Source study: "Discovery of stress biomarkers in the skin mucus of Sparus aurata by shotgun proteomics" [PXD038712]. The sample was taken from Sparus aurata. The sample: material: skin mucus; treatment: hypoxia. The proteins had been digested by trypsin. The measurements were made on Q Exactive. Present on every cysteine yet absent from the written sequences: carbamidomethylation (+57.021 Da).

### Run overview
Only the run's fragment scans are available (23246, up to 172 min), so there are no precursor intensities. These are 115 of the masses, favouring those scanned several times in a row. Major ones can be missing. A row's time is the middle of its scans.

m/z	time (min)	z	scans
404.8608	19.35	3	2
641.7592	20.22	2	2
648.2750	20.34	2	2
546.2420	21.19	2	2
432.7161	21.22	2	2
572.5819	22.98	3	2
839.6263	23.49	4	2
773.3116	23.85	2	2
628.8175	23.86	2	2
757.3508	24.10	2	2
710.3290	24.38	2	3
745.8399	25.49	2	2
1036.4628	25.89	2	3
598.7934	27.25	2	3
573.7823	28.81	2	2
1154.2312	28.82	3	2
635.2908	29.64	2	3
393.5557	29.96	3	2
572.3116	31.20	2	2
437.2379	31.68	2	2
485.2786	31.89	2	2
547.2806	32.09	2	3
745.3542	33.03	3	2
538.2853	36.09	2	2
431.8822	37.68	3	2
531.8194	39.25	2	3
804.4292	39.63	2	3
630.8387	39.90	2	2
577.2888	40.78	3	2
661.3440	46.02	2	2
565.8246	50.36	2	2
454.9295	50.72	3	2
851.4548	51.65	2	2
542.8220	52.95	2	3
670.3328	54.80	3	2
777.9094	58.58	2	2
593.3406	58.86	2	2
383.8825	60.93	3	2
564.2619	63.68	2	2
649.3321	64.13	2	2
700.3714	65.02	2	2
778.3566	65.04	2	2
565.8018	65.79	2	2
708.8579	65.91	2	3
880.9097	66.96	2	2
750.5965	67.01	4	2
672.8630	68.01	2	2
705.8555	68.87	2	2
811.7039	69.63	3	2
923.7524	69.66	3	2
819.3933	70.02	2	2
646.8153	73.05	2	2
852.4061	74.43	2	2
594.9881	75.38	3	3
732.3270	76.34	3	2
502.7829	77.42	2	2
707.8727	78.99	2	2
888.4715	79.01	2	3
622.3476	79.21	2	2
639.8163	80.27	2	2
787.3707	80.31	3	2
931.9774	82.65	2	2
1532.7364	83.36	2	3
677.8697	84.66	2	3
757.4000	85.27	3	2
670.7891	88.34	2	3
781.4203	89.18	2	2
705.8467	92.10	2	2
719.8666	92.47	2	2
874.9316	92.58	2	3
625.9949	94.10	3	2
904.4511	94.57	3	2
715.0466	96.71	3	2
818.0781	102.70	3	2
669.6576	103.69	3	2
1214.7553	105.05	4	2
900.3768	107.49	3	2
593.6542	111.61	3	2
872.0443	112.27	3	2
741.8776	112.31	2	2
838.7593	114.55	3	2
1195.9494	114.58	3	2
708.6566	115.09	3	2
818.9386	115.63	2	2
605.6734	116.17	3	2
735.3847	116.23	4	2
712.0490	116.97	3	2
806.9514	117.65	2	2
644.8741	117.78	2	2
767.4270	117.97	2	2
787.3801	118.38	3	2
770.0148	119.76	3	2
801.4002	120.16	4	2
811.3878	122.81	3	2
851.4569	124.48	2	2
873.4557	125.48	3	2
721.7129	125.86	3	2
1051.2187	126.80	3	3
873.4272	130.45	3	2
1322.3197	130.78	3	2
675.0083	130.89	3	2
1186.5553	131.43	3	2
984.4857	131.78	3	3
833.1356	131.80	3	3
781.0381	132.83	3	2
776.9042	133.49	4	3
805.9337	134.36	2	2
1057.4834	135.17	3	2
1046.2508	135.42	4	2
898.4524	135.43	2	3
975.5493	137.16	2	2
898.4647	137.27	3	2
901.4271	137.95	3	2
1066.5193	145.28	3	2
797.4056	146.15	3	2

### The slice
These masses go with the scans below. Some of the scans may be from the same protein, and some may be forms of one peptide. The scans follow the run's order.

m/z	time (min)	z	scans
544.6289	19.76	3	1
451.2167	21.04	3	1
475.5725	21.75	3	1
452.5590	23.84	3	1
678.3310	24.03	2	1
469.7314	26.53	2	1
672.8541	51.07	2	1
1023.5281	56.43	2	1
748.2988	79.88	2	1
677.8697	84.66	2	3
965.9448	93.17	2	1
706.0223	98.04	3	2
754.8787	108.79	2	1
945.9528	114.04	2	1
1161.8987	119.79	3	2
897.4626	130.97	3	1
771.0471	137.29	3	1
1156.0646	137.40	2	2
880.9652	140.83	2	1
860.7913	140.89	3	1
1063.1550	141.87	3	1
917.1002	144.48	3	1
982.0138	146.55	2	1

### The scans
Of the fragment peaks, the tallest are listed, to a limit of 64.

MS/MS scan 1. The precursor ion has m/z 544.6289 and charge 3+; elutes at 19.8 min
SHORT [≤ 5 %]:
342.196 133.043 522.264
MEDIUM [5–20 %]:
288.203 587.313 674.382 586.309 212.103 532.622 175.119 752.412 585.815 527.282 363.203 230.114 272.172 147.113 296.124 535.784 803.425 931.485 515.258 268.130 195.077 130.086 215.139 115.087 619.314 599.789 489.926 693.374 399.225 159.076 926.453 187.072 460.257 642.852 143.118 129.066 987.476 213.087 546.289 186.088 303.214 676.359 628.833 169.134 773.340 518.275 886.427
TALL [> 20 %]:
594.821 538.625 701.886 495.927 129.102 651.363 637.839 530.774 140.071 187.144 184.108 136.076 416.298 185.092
Possible peptides: {"QTTITRQEEEIRK": "99%"}
From: POF1B helix-loop-helix domain-containing protein (pof1b, A0A671VT07)
Explained peaks:
129.102 y1-H2O+
130.086 y1-NH3+
147.113 y1+
187.144 int TI-CO
212.103 b2-H2O+
213.087 b2-NH3+
215.139 int TI
230.114 b2+
303.214 y2+
342.196 b6-H2O++
416.298 y3+
515.258 int TRQE
527.282 b5-H2O+
535.784 y8-NH3++
538.625 prec-H2O+++
585.815 y9-H2O++
586.309 y9-NH3++
594.821 y9++
599.789 b10-H2O++
642.852 y10-NH3++
651.363 y10++
674.382 y5+
693.374 y11-NH3++
701.886 y11++
752.412 y12++
803.425 y6+
931.485 y7+

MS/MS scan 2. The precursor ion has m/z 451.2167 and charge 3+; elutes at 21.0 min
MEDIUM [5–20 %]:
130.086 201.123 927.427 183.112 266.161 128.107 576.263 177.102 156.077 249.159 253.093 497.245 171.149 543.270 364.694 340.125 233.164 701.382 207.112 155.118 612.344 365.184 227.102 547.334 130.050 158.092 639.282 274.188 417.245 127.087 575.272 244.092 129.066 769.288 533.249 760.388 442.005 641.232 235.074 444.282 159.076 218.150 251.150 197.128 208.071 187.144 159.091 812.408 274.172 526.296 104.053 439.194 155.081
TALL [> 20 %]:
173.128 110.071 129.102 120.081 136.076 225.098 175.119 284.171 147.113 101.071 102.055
Possible peptides: {"TVSHDWDQVHK": "85%", "none of these": "15%"}
From: D-arabinitol 2-dehydrogenase [ribulose-forming] (zgc:113054, A0A671XF61)
Explained peaks:
101.071 imm Q
110.071 imm H
129.102 y1-H2O+
130.086 y1-NH3+
147.113 y1+
159.091 imm W
173.128 a2+
183.112 b2-H2O+
201.123 b2+
266.161 y2-H2O+
284.171 y2+
340.125 int SHD
439.194 int VSHD
576.263 y9++
812.408 y6+
927.427 y7+

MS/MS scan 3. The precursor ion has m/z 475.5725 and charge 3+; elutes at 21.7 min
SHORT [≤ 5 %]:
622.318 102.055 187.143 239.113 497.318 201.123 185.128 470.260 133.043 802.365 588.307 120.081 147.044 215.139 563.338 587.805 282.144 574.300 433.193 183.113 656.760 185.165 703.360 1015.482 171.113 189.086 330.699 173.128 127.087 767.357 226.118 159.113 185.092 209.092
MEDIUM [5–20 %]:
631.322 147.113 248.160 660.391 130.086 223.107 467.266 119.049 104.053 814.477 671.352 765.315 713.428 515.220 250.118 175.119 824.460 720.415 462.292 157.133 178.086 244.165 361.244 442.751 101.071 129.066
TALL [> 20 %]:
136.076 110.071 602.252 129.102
Possible peptides: {"YSGREGDPTTLTK": "99%"}
From: Protein S100 (LOC115578391, A0A671USG8)
Explained peaks:
102.055 imm E
129.102 y1-H2O+
130.086 y1-NH3+
136.076 imm Y
147.113 y1+
187.143 int TL-CO
215.139 int TL
223.107 a2+
248.160 y2+
330.699 y6++
361.244 y3+
462.292 y4+
563.338 y5+
587.805 y11++
588.307 y11++ isotope
622.318 y12-H2O++
631.322 y12++
660.391 y6+
765.315 b7+

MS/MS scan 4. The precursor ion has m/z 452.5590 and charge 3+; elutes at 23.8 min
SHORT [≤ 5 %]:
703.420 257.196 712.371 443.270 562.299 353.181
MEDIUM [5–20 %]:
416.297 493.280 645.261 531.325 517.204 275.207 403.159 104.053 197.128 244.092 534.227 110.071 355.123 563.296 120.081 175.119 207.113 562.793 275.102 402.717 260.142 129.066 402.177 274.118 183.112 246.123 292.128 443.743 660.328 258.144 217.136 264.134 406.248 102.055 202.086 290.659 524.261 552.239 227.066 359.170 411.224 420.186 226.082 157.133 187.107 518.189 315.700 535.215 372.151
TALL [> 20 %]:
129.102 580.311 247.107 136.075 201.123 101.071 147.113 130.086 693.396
Possible peptides: {"QYQDQLSSMKK": "99%"}
From: POF1B helix-loop-helix domain-containing protein (pof1b, A0A671VT07)
Explained peaks:
101.071 a1+
104.053 imm M
129.102 y1-H2O+
130.086 y1-NH3+
136.075 imm Y
147.113 y1+
183.112 int LS-H2O
201.123 int LS
244.092 int QD
257.196 y2-H2O+
260.142 int MK
264.134 a2+
274.118 b2-H2O+
275.102 b2-NH3+
275.207 y2+
290.659 y5++
292.128 b2+
372.151 int QDQ
402.177 b3-H2O+
402.717 y7-NH3++
403.159 b3-NH3+
406.248 y3+
420.186 b3+
493.280 y4+
517.204 b4-H2O+
518.189 b4-NH3+
524.261 y9-NH3++
535.215 b4+
562.299 y5-H2O+
580.311 y5+
645.261 b5-H2O+
693.396 y6+

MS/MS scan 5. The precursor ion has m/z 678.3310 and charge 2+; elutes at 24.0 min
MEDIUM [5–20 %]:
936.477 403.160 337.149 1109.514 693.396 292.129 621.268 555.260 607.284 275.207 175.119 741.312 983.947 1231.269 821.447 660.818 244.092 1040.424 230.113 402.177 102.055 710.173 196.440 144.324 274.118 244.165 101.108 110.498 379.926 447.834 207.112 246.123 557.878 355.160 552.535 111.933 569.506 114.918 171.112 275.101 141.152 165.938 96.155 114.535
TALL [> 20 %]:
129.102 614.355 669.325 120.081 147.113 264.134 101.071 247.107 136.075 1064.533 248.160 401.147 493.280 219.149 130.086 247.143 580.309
The same neutral mass as scan 4, in a different charge state and at about the same time. The peaks in common include that scan's b2+, y1+, y2+, y4+, y5+ and y6+.
Possible peptides: {"QYQDQLSSMKK": "90%"}
From: POF1B helix-loop-helix domain-containing protein (pof1b, A0A671VT07)
Explained peaks:
101.071 a1+
101.108 imm K
129.102 y1-H2O+
130.086 y1-NH3+
136.075 imm Y
147.113 y1+
264.134 a2+
274.118 b2-H2O+
275.101 b2-NH3+
275.207 y2+
292.129 b2+
402.177 b3-H2O+
403.160 b3-NH3+
493.280 y4+
580.309 y5+
669.325 prec-H2O++
693.396 y6+
821.447 y7+
936.477 y8+
1064.533 y9+

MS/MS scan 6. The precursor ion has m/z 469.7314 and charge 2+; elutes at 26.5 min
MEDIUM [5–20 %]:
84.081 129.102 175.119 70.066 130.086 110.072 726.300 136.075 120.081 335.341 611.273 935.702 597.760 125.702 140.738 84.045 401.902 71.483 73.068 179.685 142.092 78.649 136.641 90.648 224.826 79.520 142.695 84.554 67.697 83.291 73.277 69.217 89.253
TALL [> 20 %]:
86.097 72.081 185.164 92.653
Possible peptides: unidentified

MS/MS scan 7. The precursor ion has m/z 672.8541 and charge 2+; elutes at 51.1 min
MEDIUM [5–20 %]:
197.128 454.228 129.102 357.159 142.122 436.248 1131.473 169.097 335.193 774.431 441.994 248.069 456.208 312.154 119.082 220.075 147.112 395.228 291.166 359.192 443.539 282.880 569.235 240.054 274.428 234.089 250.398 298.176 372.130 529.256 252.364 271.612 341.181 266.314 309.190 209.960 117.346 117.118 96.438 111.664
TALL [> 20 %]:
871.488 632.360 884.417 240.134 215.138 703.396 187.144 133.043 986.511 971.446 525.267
Possible peptides: {"GSLTDPAAPSLTSK": "99%"}
From: Rho guanine nucleotide exchange factor (GEF) 1 (arhgef1, A0A671WCT3)
Explained peaks:
129.102 y1-H2O+
147.112 y1+
169.097 int PA
240.134 b3-H2O+
298.176 int PSL
335.193 y3+
341.181 b4-H2O+
359.192 b4+
436.248 y9++
456.208 b5-H2O+
632.360 y6+
703.396 y7+
774.431 y8+
871.488 y9+
986.511 y10+
Probably mixed in: LTCSPDFAYGSK (2+, m/z 673.31): b2+ 215.138, y3+ 291.166, y4+ 454.228, y5+ 525.267, y8+ 884.417, y9+ 971.446, y10+ 1131.473

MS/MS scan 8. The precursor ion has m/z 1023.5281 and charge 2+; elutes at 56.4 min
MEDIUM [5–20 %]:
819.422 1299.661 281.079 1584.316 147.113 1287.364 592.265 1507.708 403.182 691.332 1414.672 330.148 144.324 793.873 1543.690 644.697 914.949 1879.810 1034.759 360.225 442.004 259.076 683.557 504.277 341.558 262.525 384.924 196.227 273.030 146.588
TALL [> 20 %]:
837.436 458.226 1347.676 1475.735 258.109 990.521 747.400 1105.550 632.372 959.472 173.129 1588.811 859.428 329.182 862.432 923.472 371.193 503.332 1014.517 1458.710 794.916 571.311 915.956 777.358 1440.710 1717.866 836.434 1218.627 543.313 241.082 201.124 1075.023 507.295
Possible peptides: {"SLQEIQELDKDDESLRK": "90%"}
From: Rho GDP-dissociation inhibitor 1 (ARHGDIA, A0A671YPH1)
Explained peaks:
147.113 y1+
173.129 a2+
201.124 b2+
258.109 int QE
329.182 b3+
371.193 int LQE
458.226 b4+
503.332 y4+
543.313 a5+
571.311 b5+
632.372 y5+
747.400 y6+
794.916 y13++
859.428 y14++
862.432 y7+
914.949 y15-NH3++
923.472 y15++
990.521 y8+
1014.517 prec-H2O++
1105.550 y9+
1218.627 y10+
1299.661 b11+
1347.676 y11+
1414.672 b12+
1458.710 y12-NH3+
1475.735 y12+
1588.811 y13+
1717.866 y14+

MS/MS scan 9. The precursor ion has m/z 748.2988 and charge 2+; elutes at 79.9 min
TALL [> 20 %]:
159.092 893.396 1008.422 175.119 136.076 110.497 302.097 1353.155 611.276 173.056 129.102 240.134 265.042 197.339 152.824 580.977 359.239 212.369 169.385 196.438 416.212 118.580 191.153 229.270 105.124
Possible peptides: {"DGEWDCDACLVR": "90%"}
From: E3 SUMO-protein ligase RanBP2 (RANBP2, A0A671X3V7)
Explained peaks:
159.092 imm W
173.056 b2+
175.119 y1+
302.097 b3+
893.396 y7+
1008.422 y8+

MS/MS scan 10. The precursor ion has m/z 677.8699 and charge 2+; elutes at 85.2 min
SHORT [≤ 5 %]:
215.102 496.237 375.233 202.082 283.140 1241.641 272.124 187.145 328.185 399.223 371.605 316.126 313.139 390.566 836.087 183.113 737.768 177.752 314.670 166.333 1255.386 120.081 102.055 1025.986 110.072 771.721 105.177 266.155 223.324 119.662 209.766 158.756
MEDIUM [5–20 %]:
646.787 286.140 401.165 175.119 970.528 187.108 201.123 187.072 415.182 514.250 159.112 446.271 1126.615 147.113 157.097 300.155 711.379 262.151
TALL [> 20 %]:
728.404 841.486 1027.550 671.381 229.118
Possible peptides: {"IDVGEIGPQALSR": "99%"}
From: Ba1 globin, like (HBE1, A0A671UM87)
Explained peaks:
102.055 imm E
157.097 int VG
175.119 y1+
187.072 int GE
187.108 int DV-CO
201.123 a2+
215.102 int DV
229.118 b2+
262.151 y2+
272.124 int DVG
283.140 int GPQ
286.140 int VGE
300.155 int GEI
328.185 b3+
375.233 y3+
399.223 int VGEI
401.165 int DVGE
446.271 y4+
496.237 b5-H2O+
514.250 b5+
671.381 y6+
711.379 y7-NH3+
728.404 y7+
841.486 y8+
970.528 y9+
1027.550 y10+
1126.615 y11+
1241.641 y12+

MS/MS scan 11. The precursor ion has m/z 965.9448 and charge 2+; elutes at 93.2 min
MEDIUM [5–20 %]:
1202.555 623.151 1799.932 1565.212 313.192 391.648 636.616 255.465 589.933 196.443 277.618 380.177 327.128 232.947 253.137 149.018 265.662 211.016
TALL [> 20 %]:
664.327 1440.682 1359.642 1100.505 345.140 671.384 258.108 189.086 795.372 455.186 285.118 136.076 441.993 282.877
Possible peptides: {"STSSQPAATGFTMPFDTGK": "90%"}
From: E3 SUMO-protein ligase RanBP2 (RANBP2, A0A671X3V7)
Explained peaks:
189.086 b2+
258.108 b3-H2O+
345.140 b4-H2O+
664.327 y6+
795.372 y7+
1100.505 y10+
1440.682 y14+

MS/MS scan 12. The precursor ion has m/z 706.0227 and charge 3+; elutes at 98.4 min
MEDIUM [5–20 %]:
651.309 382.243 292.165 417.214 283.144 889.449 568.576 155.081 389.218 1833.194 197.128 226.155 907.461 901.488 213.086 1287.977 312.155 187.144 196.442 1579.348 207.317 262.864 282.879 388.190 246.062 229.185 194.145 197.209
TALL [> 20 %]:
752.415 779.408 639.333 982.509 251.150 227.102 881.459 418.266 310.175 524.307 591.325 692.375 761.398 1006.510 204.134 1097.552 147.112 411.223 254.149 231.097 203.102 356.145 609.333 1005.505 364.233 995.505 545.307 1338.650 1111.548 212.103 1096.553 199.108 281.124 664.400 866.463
Possible peptides: {"KPGVYFSPEETELDLTYK": "99%"}
From: Glucose-6-phosphate 1-dehydrogenase (G6PD, A0A671W2T6)
Explained peaks:
147.112 y1+
155.081 int PG
199.108 int PE-CO
203.102 int ET-CO
213.086 int ET-H2O
226.155 b2+
227.102 int PE
231.097 int ET
254.149 int PGV
292.165 y2-H2O+
310.175 y2+
356.145 int PEE
364.233 b4-H2O+
382.243 b4+
411.223 y3+
417.214 int PGVY
524.307 y4+
545.307 b5+
639.333 y5+
651.309 int PGVYFS
692.375 b6+
752.415 y6+
761.398 b7-H2O+
779.408 b7+
881.459 y7+
982.509 y8+
1005.505 b9+
1111.548 y9+
Probably mixed in: LHLGSTPNSLTESDFVTLGK (3+, m/z 706.03): y2+ 204.134, b2+ 251.150, y4+ 418.266, b6+ 609.333, y6+ 664.400, y8+ 866.463, b9+ 907.461, y9+ 995.505, y10+ 1096.553

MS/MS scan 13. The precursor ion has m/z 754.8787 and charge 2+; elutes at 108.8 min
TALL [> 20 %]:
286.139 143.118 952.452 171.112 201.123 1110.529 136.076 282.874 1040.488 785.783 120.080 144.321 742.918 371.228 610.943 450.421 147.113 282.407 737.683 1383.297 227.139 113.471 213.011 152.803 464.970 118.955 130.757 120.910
Possible peptides: {"AVDIASGLDDYLEK": "90%"}
From: D-arabinitol 2-dehydrogenase [ribulose-forming] (zgc:113054, A0A671XF61)
Explained peaks:
136.076 imm Y
143.118 a2+
147.113 y1+
171.112 b2+
286.139 b3+
371.228 y3-H2O+
952.452 y8+
1110.529 y10+

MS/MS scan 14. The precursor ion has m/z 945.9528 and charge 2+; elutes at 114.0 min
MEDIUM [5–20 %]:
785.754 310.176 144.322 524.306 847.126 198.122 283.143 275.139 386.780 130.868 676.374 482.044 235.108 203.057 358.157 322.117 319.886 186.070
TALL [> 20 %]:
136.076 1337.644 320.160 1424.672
Relative to scan 12, the neutral mass is about 225.16 Da lighter. Recurring here: scan 12's y2+ and y4+. Shifted by that mass: that scan's b5+ to 320.160 (b3+ here).
Possible peptides: {"GVYFSPEETELDLTYK": "90%"}
From: Glucose-6-phosphate 1-dehydrogenase (G6PD, A0A671W2T6)
Explained peaks:
136.076 imm Y
235.108 int FS
310.176 y2+
320.160 b3+
524.306 y4+
1337.644 y11+
1424.672 y12+

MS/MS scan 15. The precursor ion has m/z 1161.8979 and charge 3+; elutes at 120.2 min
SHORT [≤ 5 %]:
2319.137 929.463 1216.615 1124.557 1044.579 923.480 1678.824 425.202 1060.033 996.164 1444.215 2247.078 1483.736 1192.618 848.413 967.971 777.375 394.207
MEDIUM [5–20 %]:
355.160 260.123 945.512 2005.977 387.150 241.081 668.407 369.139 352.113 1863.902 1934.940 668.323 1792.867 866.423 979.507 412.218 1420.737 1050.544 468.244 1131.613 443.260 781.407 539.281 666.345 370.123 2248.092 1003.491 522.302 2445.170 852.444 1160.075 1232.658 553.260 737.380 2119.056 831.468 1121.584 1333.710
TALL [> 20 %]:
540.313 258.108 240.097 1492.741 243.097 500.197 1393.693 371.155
Possible peptides: {"[Acetyl]-AEQEPTPEQLAEIAAANEESTTSVNYKPPAQK": "99%"}
From: Rho GDP-dissociation inhibitor 1 (ARHGDIA, A0A671YPH1)
Explained peaks:
240.097 int EQ-H2O
243.097 b2+
258.108 int EQ
355.160 int QEP
369.139 int EQE-H2O
371.155 b3+
387.150 int EQE
394.207 int PPAQ
425.202 int EPTP
443.260 y4+
468.244 int PEQL
500.197 b4+
539.281 int PEQLA
540.313 y5+
553.260 int PTPEQ
666.345 int PTPEQL
668.323 int PEQLAE
668.407 y6+
831.468 y7+
945.512 y8+
967.971 y18++
1003.491 y19++
1044.579 y9+
1060.033 y20++
1124.557 y21++
1131.613 y10+
1160.075 y22++
1216.615 y23++
1232.658 y11+
1333.710 y12+
1393.693 y26++
1420.737 y13+
1444.215 y27++
1483.736 y28-H2O++
1492.741 y28++
1678.824 y15+
1792.867 y16+
1863.902 y17+
1934.940 y18+
2005.977 y19+
2119.056 y20+
2248.092 y21+
2319.137 y22+

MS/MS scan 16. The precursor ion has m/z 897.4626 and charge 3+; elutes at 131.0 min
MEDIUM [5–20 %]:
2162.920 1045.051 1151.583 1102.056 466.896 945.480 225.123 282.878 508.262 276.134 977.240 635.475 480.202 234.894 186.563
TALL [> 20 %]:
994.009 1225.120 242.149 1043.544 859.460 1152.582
Possible peptides: {"LQFTDVPGDIFANQCVRNELVVR": "90%"}
From: Glucose-6-phosphate 1-dehydrogenase (G6PD, A0A671W2T6)
Explained peaks:
225.123 b2-NH3+
242.149 b2+
276.134 int QF
859.460 y14++
945.480 y16++
994.009 y17++
1043.544 y18++
1151.583 y20++
1225.120 y21++

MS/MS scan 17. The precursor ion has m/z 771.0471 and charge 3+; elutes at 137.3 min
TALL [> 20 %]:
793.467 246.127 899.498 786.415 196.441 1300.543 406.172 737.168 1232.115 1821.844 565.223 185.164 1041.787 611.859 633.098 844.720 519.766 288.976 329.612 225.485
Possible peptides: {"NQYPILGLLSDDYQCTSPVK": "60%", "none of these": "40%"}
From: POF1B helix-loop-helix domain-containing protein (pof1b, A0A671VT07), if the peptide is right
Explained peaks:
406.172 b3+
786.415 b7+
899.498 b8+

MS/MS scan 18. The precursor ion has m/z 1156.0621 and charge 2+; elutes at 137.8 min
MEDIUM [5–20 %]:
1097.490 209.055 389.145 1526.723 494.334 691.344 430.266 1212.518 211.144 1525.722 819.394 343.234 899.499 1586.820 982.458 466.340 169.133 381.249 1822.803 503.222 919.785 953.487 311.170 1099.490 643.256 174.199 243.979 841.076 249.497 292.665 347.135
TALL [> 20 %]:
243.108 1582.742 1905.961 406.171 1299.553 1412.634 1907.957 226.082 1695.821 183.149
Possible peptides: {"NQYPILGLLSDDYQCTSPVK": "99%"}
From: POF1B helix-loop-helix domain-containing protein (pof1b, A0A671VT07)
Explained peaks:
183.149 int PI-CO
211.144 int PI
226.082 b2-NH3+
243.108 b2+
343.234 y3+
381.249 int PILG
389.145 b3-NH3+
406.171 b3+
430.266 y4+
494.334 int PILGL
503.222 b4+
691.344 y6+
819.394 y7+
899.499 b8+
953.487 y17++
982.458 y8+
1097.490 y9+
1212.518 y10+
1299.553 y11+
1412.634 y12+
1525.722 y13+
1526.723 y13+ isotope
1582.742 y14+
1695.821 y15+
1905.961 y17+

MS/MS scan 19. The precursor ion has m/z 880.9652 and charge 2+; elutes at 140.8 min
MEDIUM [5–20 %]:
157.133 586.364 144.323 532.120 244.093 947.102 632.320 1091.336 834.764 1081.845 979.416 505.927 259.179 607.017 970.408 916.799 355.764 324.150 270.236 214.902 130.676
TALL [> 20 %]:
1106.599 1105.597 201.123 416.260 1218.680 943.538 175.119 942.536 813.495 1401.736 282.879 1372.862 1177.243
Possible peptides: {"DLQDALYENLAVIQR": "99%"}
From: Uncharacterized LOC115582431 (LOC115582431, A0A671USS1)
Explained peaks:
175.119 y1+
201.123 a2+
416.260 y3+
586.364 y5+
813.495 y7+
942.536 y8+
943.538 y8+ isotope
1105.597 y9+
1218.680 y10+

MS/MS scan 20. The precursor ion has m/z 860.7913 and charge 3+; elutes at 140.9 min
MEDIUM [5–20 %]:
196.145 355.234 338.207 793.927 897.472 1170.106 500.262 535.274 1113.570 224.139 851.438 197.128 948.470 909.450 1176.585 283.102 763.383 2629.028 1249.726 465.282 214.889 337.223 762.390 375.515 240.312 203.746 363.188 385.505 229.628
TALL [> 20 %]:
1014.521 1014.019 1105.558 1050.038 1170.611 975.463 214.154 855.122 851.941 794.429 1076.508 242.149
Possible peptides: {"QLLQAPLDDAQEILQTRFPMPR": "90%"}
From: Protein transport protein SEC23 (SEC23B, A0A671TXD4)
Explained peaks:
214.154 a2+
224.139 b2-H2O+
242.149 b2+
337.223 b3-H2O+
338.207 b3-NH3+
355.234 b3+
465.282 b4-H2O+
500.262 y4+
793.927 y13++
794.429 y13++ isotope
851.438 y14++
855.122 prec-NH3+++
1014.019 y17++
1014.521 y8-H2O+
1113.570 y19++
1170.106 y20++
1170.611 y20++ isotope
1176.585 b11-NH3+

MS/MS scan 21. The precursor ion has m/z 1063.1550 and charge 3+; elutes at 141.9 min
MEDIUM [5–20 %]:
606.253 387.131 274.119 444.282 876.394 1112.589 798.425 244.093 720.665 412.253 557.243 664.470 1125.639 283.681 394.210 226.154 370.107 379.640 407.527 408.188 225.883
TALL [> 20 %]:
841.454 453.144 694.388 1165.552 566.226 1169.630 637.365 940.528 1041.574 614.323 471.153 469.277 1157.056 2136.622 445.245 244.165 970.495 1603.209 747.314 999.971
Possible peptides: {"NTDGFAFGTNDSNFSWANAGATVFGPAGPAPK at M+1": "55%", "NTDGFAFGTNDSN[Deamidated]FSWANAGATVFGPAGPAPK": "10%", "NTDGFAFGTN[Deamidated]DSNFSWANAGATVFGPAGPAPK": "10%", "NTDGFAFGTNDSNFSWAN[Deamidated]AGATVFGPAGPAPK": "10%"}
From: E3 SUMO-protein ligase RanBP2 (RANBP2, A0A671X3V7)
Explained peaks for the first candidate:
226.154 y2-H2O+
244.165 y2+
394.210 int PAGPA
412.253 y4+
469.277 y5+
606.253 b6+
637.365 y7+
694.388 y8+
841.454 y9+
940.528 y10+
1041.574 y11+
1169.630 y13+

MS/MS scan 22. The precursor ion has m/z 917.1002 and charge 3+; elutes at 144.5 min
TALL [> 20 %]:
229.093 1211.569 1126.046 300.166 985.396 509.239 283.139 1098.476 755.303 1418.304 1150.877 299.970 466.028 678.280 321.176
Possible peptides: {"GGNVGDGGGAADRVINQILTEMDGMSSK": "90%"}
From: Transitional endoplasmic reticulum ATPase (VCP, A0A671VWG5)
Explained peaks:
229.093 b3+
321.176 y3+
509.239 y5+
755.303 y7+
985.396 y9+
1098.476 y10+
1211.569 y11+

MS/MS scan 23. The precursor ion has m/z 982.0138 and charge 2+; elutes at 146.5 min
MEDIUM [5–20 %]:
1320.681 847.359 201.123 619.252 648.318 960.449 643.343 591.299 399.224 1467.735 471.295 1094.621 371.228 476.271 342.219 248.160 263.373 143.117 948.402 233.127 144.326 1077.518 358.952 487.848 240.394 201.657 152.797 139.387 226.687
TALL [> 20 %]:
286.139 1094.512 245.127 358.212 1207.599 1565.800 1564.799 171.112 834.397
Possible peptides: {"VADLPFILPYWGDIDTK": "99%"}
From: Isoamyl acetate-hydrolyzing esterase 1 homolog (IAH1, A0A671YQR7)
Explained peaks:
143.117 a2+
171.112 b2+
245.127 int PF
248.160 y2+
286.139 b3+
358.212 int LPF
371.228 a4+
399.224 b4+
471.295 int LPFI
476.271 y4+
591.299 y5+
619.252 int PYWGD
643.343 b6+
648.318 y6+
834.397 y7+
1094.512 y9+
1207.599 y10+
1320.681 y11+
1467.735 y12+
1564.799 y13+
1565.800 y13+ isotope

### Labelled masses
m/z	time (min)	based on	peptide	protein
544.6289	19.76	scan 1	QTTITRQEEEIRK	pof1b
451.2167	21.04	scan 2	TVSHDWDQVHK	D-arabinitol 2-dehydrogenase [ribulose-forming] (A0A671XF61)
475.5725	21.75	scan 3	YSGREGDPTTLTK	Protein S100 (A0A671USG8)
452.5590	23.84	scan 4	QYQDQLSSMKK	pof1b
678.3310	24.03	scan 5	QYQDQLSSMKK	pof1b
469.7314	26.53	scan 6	not assigned	-
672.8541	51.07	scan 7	GSLTDPAAPSLTSK	arhgef1
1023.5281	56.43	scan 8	SLQEIQELDKDDESLRK	ARHGDIA
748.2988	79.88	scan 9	DGEWDCDACLVR	RANBP2
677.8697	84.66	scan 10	IDVGEIGPQALSR	HBE1
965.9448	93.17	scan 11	STSSQPAATGFTMPFDTGK	RANBP2
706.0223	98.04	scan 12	KPGVYFSPEETELDLTYK	G6PD
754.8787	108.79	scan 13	AVDIASGLDDYLEK	D-arabinitol 2-dehydrogenase [ribulose-forming] (A0A671XF61)
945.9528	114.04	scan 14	GVYFSPEETELDLTYK	G6PD
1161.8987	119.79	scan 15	[Acetyl]-AEQEPTPEQLAEIAAANEESTTSVNYKPPAQK	ARHGDIA
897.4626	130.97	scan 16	LQFTDVPGDIFANQCVRNELVVR	G6PD
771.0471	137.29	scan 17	NQYPILGLLSDDYQCTSPVK (uncertain)	pof1b, if the peptide is right
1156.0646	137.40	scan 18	NQYPILGLLSDDYQCTSPVK	pof1b
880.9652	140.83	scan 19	DLQDALYENLAVIQR	Uncharacterized LOC115582431 (A0A671USS1)
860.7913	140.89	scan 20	QLLQAPLDDAQEILQTRFPMPR	SEC23B
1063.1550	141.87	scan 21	NTDGFAFGTNDSNFSWANAGATVFGPAGPAPK at M+1 (uncertain)	RANBP2
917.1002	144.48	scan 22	GGNVGDGGGAADRVINQILTEMDGMSSK	VCP
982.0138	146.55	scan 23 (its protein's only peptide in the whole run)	VADLPFILPYWGDIDTK	IAH1 (rests on one peptide)

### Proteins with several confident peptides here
- Scans 1, 4, 5 and 18: 3 peptides of POF1B helix-loop-helix domain-containing protein (pof1b, A0A671VT07). These scans cover residues 212-222, 271-283 and 306-325 of its 348 residues. Scan 17 may belong here too.
- Scans 2 and 13: 2 peptides of D-arabinitol 2-dehydrogenase [ribulose-forming] (zgc:113054, A0A671XF61). These scans cover residues 53-66 and 82-92 of its 554 residues.
- Scans 8 and 15: 2 peptides of Rho GDP-dissociation inhibitor 1 (ARHGDIA, A0A671YPH1). These scans cover residues 2-50 of its 204 residues.
- Scans 9, 11 and 21: 3 peptides of E3 SUMO-protein ligase RanBP2 (RANBP2, A0A671X3V7). These scans cover residues 1643-1654, 1693-1711 and 2721-2752 of its 3092 residues.
- Scans 12, 14 and 16: 3 peptides of Glucose-6-phosphate 1-dehydrogenase (G6PD, A0A671W2T6). These scans cover residues 398-420 and 435-452 of its 542 residues.